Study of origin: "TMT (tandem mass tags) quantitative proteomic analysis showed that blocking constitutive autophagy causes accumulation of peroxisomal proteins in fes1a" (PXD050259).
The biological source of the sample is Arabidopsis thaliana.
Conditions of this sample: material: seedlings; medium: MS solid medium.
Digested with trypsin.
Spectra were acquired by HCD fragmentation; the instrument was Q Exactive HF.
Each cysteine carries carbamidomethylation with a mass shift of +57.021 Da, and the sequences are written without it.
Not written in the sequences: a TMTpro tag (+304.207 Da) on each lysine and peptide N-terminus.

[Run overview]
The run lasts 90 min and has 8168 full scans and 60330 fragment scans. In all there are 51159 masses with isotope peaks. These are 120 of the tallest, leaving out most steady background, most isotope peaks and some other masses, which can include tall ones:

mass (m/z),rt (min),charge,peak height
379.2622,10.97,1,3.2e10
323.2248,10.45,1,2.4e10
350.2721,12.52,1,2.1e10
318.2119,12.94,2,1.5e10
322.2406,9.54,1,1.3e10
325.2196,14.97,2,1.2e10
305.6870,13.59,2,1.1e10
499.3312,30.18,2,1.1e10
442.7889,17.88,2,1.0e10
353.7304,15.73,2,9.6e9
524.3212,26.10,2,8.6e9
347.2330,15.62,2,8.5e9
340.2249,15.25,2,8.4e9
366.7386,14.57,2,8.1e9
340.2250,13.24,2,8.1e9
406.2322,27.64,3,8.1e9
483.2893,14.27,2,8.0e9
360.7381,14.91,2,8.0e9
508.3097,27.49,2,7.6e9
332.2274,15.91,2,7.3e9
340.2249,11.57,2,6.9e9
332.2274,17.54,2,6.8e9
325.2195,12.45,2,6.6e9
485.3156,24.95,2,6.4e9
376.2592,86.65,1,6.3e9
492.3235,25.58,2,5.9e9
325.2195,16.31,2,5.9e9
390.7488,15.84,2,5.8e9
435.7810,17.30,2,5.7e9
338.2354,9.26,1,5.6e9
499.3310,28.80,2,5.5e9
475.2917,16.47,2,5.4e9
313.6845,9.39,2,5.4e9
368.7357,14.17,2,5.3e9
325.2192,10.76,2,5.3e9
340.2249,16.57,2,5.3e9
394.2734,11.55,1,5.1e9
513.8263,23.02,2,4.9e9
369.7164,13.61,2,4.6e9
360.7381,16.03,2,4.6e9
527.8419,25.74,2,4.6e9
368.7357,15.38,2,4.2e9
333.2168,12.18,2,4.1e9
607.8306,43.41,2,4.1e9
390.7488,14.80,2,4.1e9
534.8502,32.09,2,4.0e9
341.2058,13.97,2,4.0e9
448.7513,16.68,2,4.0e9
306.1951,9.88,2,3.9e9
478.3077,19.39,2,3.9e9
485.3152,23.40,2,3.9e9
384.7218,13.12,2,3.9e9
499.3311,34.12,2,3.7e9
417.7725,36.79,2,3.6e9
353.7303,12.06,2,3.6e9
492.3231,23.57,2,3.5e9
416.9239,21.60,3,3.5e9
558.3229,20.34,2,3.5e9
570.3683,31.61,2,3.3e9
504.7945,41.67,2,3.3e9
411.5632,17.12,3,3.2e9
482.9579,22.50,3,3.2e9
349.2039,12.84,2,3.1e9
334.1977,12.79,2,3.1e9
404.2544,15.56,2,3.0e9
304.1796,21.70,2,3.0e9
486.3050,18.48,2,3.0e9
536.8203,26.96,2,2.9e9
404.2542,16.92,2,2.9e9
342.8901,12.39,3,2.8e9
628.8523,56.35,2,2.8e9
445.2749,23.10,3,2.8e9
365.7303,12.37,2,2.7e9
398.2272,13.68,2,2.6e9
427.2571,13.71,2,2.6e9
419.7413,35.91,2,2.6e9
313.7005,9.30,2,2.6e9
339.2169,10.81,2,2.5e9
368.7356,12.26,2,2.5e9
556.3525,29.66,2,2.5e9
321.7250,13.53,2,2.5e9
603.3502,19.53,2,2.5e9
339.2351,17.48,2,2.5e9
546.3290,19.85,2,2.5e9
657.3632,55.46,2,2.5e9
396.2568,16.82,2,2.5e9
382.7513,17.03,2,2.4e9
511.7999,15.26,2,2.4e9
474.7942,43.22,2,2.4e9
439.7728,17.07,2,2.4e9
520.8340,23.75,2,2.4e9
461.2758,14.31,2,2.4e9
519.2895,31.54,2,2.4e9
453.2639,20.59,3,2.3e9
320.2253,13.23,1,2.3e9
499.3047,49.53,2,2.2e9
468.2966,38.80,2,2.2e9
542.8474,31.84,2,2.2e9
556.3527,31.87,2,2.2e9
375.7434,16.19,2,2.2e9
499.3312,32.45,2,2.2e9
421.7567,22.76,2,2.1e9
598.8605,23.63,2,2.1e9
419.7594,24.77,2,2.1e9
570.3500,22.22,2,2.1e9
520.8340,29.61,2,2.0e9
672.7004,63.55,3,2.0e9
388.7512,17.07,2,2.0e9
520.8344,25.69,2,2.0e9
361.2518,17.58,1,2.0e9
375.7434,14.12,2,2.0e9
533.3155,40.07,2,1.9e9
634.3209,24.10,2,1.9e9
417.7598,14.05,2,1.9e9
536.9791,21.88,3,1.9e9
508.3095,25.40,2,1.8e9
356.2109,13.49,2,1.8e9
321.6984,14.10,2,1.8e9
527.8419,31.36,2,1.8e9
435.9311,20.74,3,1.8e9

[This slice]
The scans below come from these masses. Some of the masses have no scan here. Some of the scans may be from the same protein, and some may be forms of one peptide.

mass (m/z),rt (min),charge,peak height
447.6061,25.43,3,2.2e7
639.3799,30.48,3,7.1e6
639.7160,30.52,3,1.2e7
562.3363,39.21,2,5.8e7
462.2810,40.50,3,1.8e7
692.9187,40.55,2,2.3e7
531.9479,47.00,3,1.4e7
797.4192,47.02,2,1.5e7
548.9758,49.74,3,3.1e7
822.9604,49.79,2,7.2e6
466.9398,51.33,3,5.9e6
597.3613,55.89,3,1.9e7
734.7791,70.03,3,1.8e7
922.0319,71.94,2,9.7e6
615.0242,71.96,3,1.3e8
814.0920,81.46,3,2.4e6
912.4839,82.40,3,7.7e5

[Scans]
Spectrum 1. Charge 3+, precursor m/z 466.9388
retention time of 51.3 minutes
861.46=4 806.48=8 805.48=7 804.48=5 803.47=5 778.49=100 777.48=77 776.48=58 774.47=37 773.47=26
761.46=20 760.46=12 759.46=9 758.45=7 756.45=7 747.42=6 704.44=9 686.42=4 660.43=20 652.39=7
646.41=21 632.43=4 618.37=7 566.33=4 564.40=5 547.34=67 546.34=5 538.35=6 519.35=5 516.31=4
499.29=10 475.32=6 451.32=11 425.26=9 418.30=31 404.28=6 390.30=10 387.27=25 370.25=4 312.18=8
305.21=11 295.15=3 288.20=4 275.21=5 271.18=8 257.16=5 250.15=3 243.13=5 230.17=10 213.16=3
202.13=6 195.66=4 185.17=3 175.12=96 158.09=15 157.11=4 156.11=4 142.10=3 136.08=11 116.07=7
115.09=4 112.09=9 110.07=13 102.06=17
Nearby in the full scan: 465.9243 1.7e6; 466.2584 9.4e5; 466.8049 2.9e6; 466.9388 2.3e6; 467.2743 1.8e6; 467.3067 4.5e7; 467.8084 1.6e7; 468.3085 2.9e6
Possible identities:
1. IEAENLLHR (0.99)
Protein: Isopentenyl-diphosphate Delta-isomerase I, chloroplastic (IPP1, Q38929)
Marked peaks: [(102.06, "imm(E)"), (110.07, "imm(H)"), (112.09, "imm(R-NH3)"), (157.11, "y1-H2O"), (158.09, "y1-NH3"), (175.12, "y1"), (295.15, "y2-NH3"), (305.21, "whole tag"), (312.18, "y2"), (390.30, "a1"), (418.30, "b1"), (425.26, "y3"), (519.35, "a2"), (538.35, "y4"), (547.34, "b2"), (652.39, "y5"), (747.42, "b4"), (861.46, "b5")]

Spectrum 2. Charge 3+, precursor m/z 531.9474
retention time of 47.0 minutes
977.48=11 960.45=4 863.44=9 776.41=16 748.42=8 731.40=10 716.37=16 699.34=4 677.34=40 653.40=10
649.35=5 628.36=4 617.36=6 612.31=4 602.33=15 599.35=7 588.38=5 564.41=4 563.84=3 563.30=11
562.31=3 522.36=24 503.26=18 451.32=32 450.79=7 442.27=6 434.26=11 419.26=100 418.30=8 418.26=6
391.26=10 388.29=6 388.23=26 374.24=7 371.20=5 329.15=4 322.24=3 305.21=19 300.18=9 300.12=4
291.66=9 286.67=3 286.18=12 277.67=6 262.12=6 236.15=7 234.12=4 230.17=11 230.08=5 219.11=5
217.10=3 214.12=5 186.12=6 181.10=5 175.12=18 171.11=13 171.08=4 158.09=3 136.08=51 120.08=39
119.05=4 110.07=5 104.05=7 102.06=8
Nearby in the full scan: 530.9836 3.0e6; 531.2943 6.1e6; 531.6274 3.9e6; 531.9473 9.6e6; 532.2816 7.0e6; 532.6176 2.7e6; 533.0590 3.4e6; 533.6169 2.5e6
Possible identities:
1. NPTNFNVDNVR (0.99)
Protein: T-complex protein 1 subunit theta (CCT8, Q94K05)
Marked peaks: [(120.08, "imm(F)"), (158.09, "y1-NH3"), (175.12, "y1"), (186.12, "int. NV-CO"), (214.12, "int. NV"), (230.08, "int. DN"), (234.12, "int. NF-CO"), (262.12, "int. NF"), (305.21, "whole tag"), (329.15, "int. NVD"), (371.20, "y3-NH3"), (388.23, "y3"), (391.26, "a1"), (419.26, "b1"), (503.26, "y4"), (599.35, "b3-H2O"), (602.33, "y5"), (617.36, "b3"), (699.34, "y6-NH3"), (716.37, "y6"), (731.40, "b4"), (863.44, "y7"), (960.45, "y8-NH3"), (977.48, "y8")]

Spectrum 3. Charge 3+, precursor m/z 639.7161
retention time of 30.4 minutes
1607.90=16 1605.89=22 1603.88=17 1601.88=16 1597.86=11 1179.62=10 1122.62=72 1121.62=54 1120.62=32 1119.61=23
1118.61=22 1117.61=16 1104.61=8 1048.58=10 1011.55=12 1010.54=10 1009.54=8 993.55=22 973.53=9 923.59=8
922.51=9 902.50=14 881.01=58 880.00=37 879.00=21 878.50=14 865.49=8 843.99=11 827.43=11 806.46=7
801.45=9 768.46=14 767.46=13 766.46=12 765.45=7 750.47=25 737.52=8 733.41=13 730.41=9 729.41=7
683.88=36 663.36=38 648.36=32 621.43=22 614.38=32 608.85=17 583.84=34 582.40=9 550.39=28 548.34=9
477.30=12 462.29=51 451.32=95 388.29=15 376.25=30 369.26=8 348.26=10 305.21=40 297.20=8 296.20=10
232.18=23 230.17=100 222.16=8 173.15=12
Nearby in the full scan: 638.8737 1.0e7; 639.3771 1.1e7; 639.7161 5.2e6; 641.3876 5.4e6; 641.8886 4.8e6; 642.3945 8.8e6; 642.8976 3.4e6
Possible identities:
1. KADAGDEAVK picked at isotope +1 (0.99)
Protein: Isopentenyl-diphosphate Delta-isomerase I, chloroplastic (IPP1, Q38929)
Marked peaks: [(305.21, "whole tag"), (369.26, "b1^2"), (451.32, "y1"), (462.29, "b3^2"), (550.39, "y2"), (583.84, "b6^2"), (621.43, "y3"), (648.36, "b7^2"), (683.88, "b8^2"), (733.41, "b9^2"), (737.52, "b1"), (750.47, "y4"), (865.49, "y5"), (922.51, "y6"), (993.55, "y7"), (1179.62, "y9")]

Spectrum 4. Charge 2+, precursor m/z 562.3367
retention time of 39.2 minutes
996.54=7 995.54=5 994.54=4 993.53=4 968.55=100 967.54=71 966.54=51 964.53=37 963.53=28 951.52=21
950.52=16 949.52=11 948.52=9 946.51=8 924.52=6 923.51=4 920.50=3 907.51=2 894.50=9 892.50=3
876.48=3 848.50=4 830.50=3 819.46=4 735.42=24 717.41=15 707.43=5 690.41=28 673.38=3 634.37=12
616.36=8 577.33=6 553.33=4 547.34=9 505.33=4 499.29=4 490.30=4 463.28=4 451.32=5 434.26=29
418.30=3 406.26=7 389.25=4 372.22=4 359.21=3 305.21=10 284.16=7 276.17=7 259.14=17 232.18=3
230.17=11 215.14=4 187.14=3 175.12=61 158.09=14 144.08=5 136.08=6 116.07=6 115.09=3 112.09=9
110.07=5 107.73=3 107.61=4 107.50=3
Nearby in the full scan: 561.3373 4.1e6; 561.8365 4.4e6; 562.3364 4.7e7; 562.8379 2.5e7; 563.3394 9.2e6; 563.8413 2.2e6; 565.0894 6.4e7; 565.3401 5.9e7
Possible identities:
1. ELSTITR (0.99)
Protein: T-complex protein 1 subunit theta (CCT8, Q94K05)
Marked peaks: [(112.09, "imm(R-NH3)"), (158.09, "y1-NH3"), (175.12, "y1"), (259.14, "y2-NH3"), (276.17, "y2"), (305.21, "whole tag"), (372.22, "y3-NH3"), (389.25, "y3"), (406.26, "a1"), (434.26, "b1"), (490.30, "y4"), (547.34, "b2"), (553.33, "p-H2O^2"), (577.33, "y5"), (616.36, "b3-H2O"), (634.37, "b3"), (673.38, "y6-NH3"), (690.41, "y6"), (707.43, "a4"), (717.41, "b4-H2O"), (735.42, "b4"), (830.50, "b5-H2O"), (848.50, "b5")]

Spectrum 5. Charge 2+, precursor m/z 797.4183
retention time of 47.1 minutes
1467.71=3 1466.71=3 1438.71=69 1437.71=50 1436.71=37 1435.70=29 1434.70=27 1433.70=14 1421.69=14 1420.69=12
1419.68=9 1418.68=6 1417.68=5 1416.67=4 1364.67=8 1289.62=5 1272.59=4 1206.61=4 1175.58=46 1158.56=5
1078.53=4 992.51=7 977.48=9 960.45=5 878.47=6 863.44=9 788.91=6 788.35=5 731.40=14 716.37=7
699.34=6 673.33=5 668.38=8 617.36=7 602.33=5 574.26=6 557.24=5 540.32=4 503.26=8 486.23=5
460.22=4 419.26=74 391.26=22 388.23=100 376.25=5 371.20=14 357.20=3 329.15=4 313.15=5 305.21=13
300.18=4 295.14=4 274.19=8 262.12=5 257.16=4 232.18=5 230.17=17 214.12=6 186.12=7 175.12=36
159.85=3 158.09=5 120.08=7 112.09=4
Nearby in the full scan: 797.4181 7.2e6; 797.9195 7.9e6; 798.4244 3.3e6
Same neutral mass as scan 2, at another charge and at about the same time. Shared peaks include that scan's b4, y1, y3, y4, y5, y6, y7 and y8.
Possible identities:
1. NPTNFNVDNVR (0.99)
Protein: T-complex protein 1 subunit theta (CCT8, Q94K05)
Marked peaks: [(112.09, "imm(R-NH3)"), (120.08, "imm(F)"), (158.09, "y1-NH3"), (175.12, "y1"), (186.12, "int. NV-CO"), (214.12, "int. NV"), (257.16, "y2-NH3"), (262.12, "int. NF"), (274.19, "y2"), (295.14, "int. PTN-H2O"), (305.21, "whole tag"), (313.15, "int. PTN"), (329.15, "int. NVD"), (371.20, "y3-NH3"), (388.23, "y3"), (391.26, "a1"), (419.26, "b1"), (460.22, "int. PTNF"), (486.23, "y4-NH3"), (503.26, "y4"), (574.26, "int. PTNFN"), (602.33, "y5"), (617.36, "b3"), (673.33, "int. PTNFNV"), (699.34, "y6-NH3"), (716.37, "y6"), (731.40, "b4"), (788.91, "p-NH3^2"), (863.44, "y7"), (878.47, "b5"), (960.45, "y8-NH3"), (977.48, "y8"), (992.51, "b6"), (1078.53, "y9"), (1158.56, "y10-NH3"), (1175.58, "y10"), (1206.61, "b8")]

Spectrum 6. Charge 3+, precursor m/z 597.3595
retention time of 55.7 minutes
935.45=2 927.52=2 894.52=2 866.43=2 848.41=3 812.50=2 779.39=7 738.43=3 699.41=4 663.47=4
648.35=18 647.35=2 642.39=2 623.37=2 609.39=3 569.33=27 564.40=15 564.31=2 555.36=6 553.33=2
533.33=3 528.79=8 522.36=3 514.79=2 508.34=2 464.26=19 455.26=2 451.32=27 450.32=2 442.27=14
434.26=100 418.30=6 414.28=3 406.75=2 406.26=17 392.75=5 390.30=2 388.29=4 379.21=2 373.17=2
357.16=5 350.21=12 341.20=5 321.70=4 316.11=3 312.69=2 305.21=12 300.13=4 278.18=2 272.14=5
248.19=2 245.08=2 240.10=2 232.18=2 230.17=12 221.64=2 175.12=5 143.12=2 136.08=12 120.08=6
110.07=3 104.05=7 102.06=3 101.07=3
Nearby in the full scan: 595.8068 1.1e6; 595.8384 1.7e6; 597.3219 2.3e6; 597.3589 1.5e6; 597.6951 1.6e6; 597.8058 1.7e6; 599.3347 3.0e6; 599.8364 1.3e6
Possible identities:
1. HLSGLDEAVIK (0.99)
Protein: T-complex protein 1 subunit theta (CCT8, Q94K05)
Marked peaks: [(102.06, "imm(E)"), (110.07, "imm(H)"), (221.64, "b1^2"), (278.18, "b2^2"), (305.21, "whole tag"), (312.69, "b3-H2O^2"), (316.11, "int. DEA"), (321.70, "b3^2"), (341.20, "b4-H2O^2"), (350.21, "b4^2"), (373.17, "int. SGLD"), (406.75, "b5^2"), (414.28, "a1"), (442.27, "b1"), (451.32, "y1"), (455.26, "b6-H2O^2"), (464.26, "b6^2"), (528.79, "b7^2"), (555.36, "b2"), (564.31, "b8^2"), (564.40, "y2"), (642.39, "b3"), (663.47, "y3"), (699.41, "b4"), (812.50, "b5"), (927.52, "b6")]

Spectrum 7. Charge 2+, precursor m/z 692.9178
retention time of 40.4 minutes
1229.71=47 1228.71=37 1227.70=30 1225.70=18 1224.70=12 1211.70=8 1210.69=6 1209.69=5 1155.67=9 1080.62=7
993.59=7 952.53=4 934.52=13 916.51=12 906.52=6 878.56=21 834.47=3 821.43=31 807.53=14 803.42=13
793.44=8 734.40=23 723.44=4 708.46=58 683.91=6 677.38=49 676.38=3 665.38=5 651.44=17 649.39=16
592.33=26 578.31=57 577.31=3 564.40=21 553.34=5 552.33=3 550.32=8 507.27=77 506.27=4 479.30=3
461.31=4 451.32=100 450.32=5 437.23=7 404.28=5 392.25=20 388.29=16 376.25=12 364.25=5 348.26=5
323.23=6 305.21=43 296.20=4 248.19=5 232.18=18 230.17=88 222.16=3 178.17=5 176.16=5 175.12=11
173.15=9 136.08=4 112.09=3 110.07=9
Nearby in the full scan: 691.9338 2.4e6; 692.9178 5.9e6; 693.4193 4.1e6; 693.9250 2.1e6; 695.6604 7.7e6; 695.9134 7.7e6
Possible identities:
1. SDAVGSIK (0.99)
Protein: T-complex protein 1 subunit theta (CCT8, Q94K05)
Marked peaks: [(305.21, "whole tag"), (364.25, "a1"), (392.25, "b1"), (451.32, "y1"), (507.27, "b2"), (550.32, "a3"), (564.40, "y2"), (578.31, "b3"), (649.39, "a4"), (651.44, "y3"), (677.38, "b4"), (683.91, "p-H2O^2"), (708.46, "y4"), (734.40, "b5"), (793.44, "a6"), (803.42, "b6-H2O"), (807.53, "y5"), (821.43, "b6"), (878.56, "y6"), (906.52, "a7"), (916.51, "b7-H2O"), (934.52, "b7"), (993.59, "y7")]

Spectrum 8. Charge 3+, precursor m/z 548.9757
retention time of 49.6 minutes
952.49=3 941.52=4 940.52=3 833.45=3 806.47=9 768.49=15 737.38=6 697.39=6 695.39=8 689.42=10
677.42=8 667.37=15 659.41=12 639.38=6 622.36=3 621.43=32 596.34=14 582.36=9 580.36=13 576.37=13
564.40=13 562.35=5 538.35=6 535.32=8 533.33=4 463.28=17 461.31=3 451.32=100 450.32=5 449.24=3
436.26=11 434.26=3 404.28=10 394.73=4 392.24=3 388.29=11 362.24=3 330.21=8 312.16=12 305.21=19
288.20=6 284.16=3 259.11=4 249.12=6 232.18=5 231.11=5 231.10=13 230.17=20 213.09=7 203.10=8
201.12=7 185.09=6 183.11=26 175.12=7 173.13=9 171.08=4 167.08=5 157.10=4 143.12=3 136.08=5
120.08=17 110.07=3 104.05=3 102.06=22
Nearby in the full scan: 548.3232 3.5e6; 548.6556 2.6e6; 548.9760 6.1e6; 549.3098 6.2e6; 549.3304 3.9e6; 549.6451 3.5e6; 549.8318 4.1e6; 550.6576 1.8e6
Possible identities:
1. GTITEAADMK (0.99)
Protein: Isopentenyl-diphosphate Delta-isomerase I, chloroplastic (IPP1, Q38929)
Marked peaks: [(102.06, "imm(E)"), (104.05, "imm(M)"), (305.21, "whole tag"), (362.24, "b1"), (451.32, "y1"), (463.28, "b2"), (576.37, "b3"), (582.36, "y2"), (659.41, "b4-H2O"), (677.42, "b4"), (697.39, "y3"), (806.47, "b5")]

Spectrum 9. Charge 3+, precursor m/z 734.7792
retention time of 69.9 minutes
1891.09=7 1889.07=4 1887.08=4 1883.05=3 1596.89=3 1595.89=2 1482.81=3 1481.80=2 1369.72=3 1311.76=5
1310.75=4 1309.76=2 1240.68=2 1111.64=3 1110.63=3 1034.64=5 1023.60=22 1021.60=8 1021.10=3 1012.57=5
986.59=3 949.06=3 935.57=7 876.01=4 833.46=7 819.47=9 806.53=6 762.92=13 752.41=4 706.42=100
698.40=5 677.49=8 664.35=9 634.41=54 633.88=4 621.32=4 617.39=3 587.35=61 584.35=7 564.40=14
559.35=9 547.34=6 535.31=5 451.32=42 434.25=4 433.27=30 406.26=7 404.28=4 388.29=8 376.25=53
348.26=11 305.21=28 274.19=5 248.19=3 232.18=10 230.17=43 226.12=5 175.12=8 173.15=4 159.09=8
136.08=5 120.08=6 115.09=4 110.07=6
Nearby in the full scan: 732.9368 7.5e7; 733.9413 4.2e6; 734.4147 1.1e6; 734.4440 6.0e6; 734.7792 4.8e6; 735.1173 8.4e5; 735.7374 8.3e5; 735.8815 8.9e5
Possible identities:
1. TEEAKVEELIK picked at isotope +1 (0.99)
Protein: T-complex protein 1 subunit theta (CCT8, Q94K05)
Marked peaks: [(305.21, "whole tag"), (406.26, "b1"), (451.32, "y1"), (535.31, "b2"), (564.40, "y2"), (584.35, "b5^2"), (633.88, "b6^2"), (664.35, "b3"), (677.49, "y3"), (698.40, "b7^2"), (762.92, "b8^2"), (806.53, "y4"), (819.47, "b9^2"), (876.01, "b10^2"), (935.57, "y5"), (1034.64, "y6")]

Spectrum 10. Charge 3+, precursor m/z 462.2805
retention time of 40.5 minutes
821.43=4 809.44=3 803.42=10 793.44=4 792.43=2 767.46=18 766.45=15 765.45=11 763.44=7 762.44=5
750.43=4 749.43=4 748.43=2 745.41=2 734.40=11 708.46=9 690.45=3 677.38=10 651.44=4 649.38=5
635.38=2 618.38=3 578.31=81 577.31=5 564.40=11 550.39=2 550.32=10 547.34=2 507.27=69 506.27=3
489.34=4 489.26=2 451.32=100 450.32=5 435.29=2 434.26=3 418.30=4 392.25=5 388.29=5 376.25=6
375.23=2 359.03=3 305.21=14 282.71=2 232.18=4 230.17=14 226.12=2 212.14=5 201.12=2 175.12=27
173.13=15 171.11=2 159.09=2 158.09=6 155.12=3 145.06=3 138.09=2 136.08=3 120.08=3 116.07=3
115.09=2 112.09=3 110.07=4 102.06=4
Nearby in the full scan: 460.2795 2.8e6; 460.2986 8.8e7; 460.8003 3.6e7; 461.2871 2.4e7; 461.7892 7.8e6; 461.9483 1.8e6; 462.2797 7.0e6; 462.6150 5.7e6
Same neutral mass as scan 7, in a different charge state and at about the same time. The peaks in common include that scan's b3, b4, b5, b6, y1, y2, y3 and y4.
Possible identities:
1. SDAVGSIK (0.99)
Protein: T-complex protein 1 subunit theta (CCT8, Q94K05)
Marked peaks: [(145.06, "int. GS"), (171.11, "int. AV"), (173.13, "int. SI-CO"), (201.12, "int. SI"), (282.71, "y2^2"), (305.21, "whole tag"), (392.25, "b1"), (451.32, "y1"), (489.26, "b2-H2O"), (507.27, "b2"), (550.32, "a3"), (564.40, "y2"), (578.31, "b3"), (649.38, "a4"), (651.44, "y3"), (677.38, "b4"), (690.45, "y4-H2O"), (708.46, "y4"), (734.40, "b5"), (793.44, "a6"), (803.42, "b6-H2O"), (821.43, "b6")]

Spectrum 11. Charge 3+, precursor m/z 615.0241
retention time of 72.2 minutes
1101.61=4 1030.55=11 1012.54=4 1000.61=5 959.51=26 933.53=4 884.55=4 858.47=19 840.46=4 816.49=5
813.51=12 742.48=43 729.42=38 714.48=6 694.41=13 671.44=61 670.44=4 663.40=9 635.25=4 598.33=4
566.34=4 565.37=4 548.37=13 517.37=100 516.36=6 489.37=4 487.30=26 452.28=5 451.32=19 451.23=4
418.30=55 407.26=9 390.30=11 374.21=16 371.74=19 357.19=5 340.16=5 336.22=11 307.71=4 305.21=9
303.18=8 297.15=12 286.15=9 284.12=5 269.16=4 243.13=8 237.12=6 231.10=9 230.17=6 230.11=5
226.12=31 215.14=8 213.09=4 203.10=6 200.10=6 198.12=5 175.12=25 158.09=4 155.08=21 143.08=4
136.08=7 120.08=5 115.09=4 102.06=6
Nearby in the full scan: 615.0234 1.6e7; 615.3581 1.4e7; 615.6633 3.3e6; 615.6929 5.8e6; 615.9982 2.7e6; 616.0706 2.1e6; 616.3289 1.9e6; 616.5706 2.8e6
Possible identities:
1. IVPGAAATEIELAQR (0.99)
Protein: T-complex protein 1 subunit theta (CCT8, Q94K05)
Marked peaks: [(102.06, "imm(E)"), (115.09, "int. AA-CO"), (143.08, "int. AA"), (155.08, "int. PG"), (158.09, "y1-NH3"), (175.12, "y1"), (200.10, "int. AQ"), (203.10, "int. TE-CO"), (213.09, "int. TE-H2O"), (215.14, "int. EI-CO"), (226.12, "int. PGA"), (231.10, "int. TE"), (243.13, "int. EI"), (286.15, "y2-NH3"), (297.15, "int. PGAA"), (303.18, "y2"), (305.21, "whole tag"), (357.19, "y3-NH3"), (374.21, "y3"), (390.30, "a1"), (418.30, "b1"), (487.30, "y4"), (489.37, "a2"), (517.37, "b2"), (598.33, "y5-H2O"), (671.44, "b4"), (714.48, "a5"), (729.42, "y6"), (742.48, "b5"), (813.51, "b6"), (840.46, "y7-H2O"), (858.47, "y7"), (884.55, "b7"), (959.51, "y8"), (1012.54, "y9-H2O"), (1030.55, "y9")]

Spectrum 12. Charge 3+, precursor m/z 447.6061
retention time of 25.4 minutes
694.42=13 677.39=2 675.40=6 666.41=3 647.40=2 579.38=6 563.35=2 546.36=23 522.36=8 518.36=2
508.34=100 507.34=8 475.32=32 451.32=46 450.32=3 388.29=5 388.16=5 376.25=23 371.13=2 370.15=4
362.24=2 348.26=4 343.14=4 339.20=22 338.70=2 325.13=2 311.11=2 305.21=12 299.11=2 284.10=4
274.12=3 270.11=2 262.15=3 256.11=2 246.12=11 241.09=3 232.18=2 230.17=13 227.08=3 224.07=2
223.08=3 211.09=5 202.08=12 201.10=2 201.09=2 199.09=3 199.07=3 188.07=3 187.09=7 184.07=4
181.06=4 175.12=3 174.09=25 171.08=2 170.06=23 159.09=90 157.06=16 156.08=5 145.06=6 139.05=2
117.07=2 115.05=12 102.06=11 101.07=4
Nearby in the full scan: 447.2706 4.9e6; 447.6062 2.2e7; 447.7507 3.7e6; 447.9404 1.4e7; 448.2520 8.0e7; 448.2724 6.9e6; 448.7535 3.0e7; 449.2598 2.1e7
Possible identities:
1. AVAESGAK (0.99)
Protein: T-complex protein 1 subunit theta (CCT8, Q94K05)
Marked peaks: [(102.06, "imm(E)"), (305.21, "whole tag"), (348.26, "a1"), (376.25, "b1"), (451.32, "y1"), (475.32, "b2"), (518.36, "a3"), (522.36, "y2"), (546.36, "b3"), (579.38, "y3"), (647.40, "a4"), (666.41, "y4"), (675.40, "b4")]

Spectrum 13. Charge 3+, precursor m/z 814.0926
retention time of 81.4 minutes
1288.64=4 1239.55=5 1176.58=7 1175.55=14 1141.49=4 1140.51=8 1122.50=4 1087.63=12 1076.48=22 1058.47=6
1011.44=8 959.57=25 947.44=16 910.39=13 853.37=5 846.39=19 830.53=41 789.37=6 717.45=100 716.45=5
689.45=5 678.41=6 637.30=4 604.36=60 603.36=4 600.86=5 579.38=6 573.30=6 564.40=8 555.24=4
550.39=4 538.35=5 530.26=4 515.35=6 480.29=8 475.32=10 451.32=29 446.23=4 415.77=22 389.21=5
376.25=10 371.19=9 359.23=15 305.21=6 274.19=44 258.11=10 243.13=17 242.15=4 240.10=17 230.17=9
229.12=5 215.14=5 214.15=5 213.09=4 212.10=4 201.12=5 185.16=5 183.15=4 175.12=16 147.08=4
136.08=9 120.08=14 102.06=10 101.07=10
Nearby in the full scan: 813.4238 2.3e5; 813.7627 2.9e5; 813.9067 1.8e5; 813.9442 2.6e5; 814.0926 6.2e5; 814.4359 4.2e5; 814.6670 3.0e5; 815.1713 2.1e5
Possible identities:
1. AVEILEQLVETGSETM[Oxidation]DVR picked at isotope +1 (0.99)
Protein: T-complex protein 1 subunit theta (CCT8, Q94K05)
Marked peaks: [(101.07, "imm(Q)"), (102.06, "imm(E)"), (175.12, "y1"), (201.12, "int. VE-CO"), (214.15, "int. QL-CO"), (215.14, "int. EI-CO"), (229.12, "int. VE"), (240.10, "int. EQ-H2O"), (242.15, "int. QL"), (243.13, "int. EI"), (258.11, "int. EQ"), (274.19, "y2"), (305.21, "whole tag"), (371.19, "int. LEQ"), (376.25, "b1"), (389.21, "y3"), (475.32, "b2"), (573.30, "y5-CH4SO"), (604.36, "b3"), (637.30, "y5"), (689.45, "a4"), (717.45, "b4"), (789.37, "y7-CH4SO"), (830.53, "b5"), (846.39, "y8-CH4SO"), (853.37, "y7"), (910.39, "y8"), (947.44, "y9-CH4SO"), (959.57, "b6"), (1011.44, "y9"), (1076.48, "y10-CH4SO"), (1087.63, "b7"), (1175.55, "y11-CH4SO"), (1239.55, "y11"), (1288.64, "y12-CH4SO")]

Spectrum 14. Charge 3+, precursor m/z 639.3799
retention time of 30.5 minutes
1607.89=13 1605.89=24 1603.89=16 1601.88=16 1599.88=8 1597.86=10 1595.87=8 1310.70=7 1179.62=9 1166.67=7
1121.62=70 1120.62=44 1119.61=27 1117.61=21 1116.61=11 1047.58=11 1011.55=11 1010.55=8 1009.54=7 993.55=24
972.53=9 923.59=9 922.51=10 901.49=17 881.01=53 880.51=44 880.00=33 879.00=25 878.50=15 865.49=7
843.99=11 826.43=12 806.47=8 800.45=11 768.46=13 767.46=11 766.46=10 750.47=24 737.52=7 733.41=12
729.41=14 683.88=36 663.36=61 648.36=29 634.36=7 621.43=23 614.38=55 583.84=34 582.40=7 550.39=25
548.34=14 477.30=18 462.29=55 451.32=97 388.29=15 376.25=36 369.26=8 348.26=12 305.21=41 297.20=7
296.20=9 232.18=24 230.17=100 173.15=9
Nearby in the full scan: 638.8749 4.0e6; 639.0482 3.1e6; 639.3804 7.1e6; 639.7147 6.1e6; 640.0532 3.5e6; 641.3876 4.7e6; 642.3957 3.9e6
Possible identities:
1. KADAGDEAVK (0.99)
Protein: Isopentenyl-diphosphate Delta-isomerase I, chloroplastic (IPP1, Q38929)
Marked peaks: [(305.21, "whole tag"), (369.26, "b1^2"), (451.32, "y1"), (462.29, "b3^2"), (550.39, "y2"), (583.84, "b6^2"), (621.43, "y3"), (648.36, "b7^2"), (683.88, "b8^2"), (733.41, "b9^2"), (737.52, "b1"), (750.47, "y4"), (865.49, "y5"), (922.51, "y6"), (993.55, "y7"), (1166.67, "b6"), (1179.62, "y9")]

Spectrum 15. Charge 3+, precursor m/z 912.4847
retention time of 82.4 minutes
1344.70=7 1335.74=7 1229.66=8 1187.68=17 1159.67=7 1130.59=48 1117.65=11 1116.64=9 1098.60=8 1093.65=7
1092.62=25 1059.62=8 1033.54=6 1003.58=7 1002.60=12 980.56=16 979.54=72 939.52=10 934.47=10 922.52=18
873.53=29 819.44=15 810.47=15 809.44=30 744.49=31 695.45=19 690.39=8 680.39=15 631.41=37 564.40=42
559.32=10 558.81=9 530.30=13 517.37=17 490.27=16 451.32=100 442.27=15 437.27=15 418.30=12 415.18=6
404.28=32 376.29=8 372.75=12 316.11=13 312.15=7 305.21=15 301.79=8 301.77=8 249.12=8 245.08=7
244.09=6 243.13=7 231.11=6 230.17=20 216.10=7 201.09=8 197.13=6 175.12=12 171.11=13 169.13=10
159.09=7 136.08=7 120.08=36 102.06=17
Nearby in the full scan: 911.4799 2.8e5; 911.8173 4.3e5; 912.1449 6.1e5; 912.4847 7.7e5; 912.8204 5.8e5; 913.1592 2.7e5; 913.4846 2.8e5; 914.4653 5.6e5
Possible identities:
1. LFDELGIVAEDVPVDEFTPLGR (0.99)
Protein: Isopentenyl-diphosphate Delta-isomerase I, chloroplastic (IPP1, Q38929)
Marked peaks: [(102.06, "imm(E)"), (120.08, "imm(F)"), (175.12, "y1"), (305.21, "whole tag"), (312.15, "int. DVP"), (316.11, "int. AED"), (415.18, "int. DELG"), (418.30, "b1"), (442.27, "y4"), (680.39, "b3"), (690.39, "y6"), (809.44, "b4"), (819.44, "y7"), (922.52, "b5"), (934.47, "y8"), (979.54, "b6"), (1033.54, "y9"), (1092.62, "b7"), (1130.59, "y10"), (1229.66, "y11"), (1344.70, "y12")]
Probably co-isolated: VLNLEEGGAFTNSSAEDMLK (3+), giving y1 451.32, b2 517.37, y2 564.40, b3 631.41, y3 695.45, b4 744.49, y4 810.47, b5 873.53

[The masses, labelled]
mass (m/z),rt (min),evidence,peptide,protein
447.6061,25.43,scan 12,AVAESGAK,CCT8
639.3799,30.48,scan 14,KADAGDEAVK,IPP1
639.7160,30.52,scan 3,KADAGDEAVK picked at isotope +1,IPP1
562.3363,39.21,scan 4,ELSTITR,CCT8
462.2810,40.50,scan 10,SDAVGSIK,CCT8
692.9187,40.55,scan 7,SDAVGSIK,CCT8
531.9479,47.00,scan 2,NPTNFNVDNVR,CCT8
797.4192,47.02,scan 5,NPTNFNVDNVR,CCT8
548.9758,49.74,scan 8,GTITEAADMK,IPP1
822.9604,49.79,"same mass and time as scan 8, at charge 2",GTITEAADMK,IPP1
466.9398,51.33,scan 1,IEAENLLHR,IPP1
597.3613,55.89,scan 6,HLSGLDEAVIK,CCT8
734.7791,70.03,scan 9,TEEAKVEELIK picked at isotope +1,CCT8
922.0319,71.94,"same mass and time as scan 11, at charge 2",IVPGAAATEIELAQR,CCT8
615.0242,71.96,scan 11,IVPGAAATEIELAQR,CCT8
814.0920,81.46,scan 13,AVEILEQLVETGSETM[Oxidation]DVR picked at isotope +1,CCT8
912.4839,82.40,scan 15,LFDELGIVAEDVPVDEFTPLGR,IPP1

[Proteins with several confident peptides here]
- Scans 1, 3, 8, 14 and 15: 4 peptides of Isopentenyl-diphosphate Delta-isomerase I, chloroplastic (IPP1, Q38929). These scans cover residues 104-112, 172-193, 245-254 and 277-286 of its 291 residues.
- Scans 2, 4, 5, 6, 7, 9, 10, 11, 12 and 13: 8 peptides of T-complex protein 1 subunit theta (CCT8, Q94K05). These scans cover residues 21-31, 38-44, 139-157, 196-206, 228-235, 274-292 and 411-425 of its 549 residues.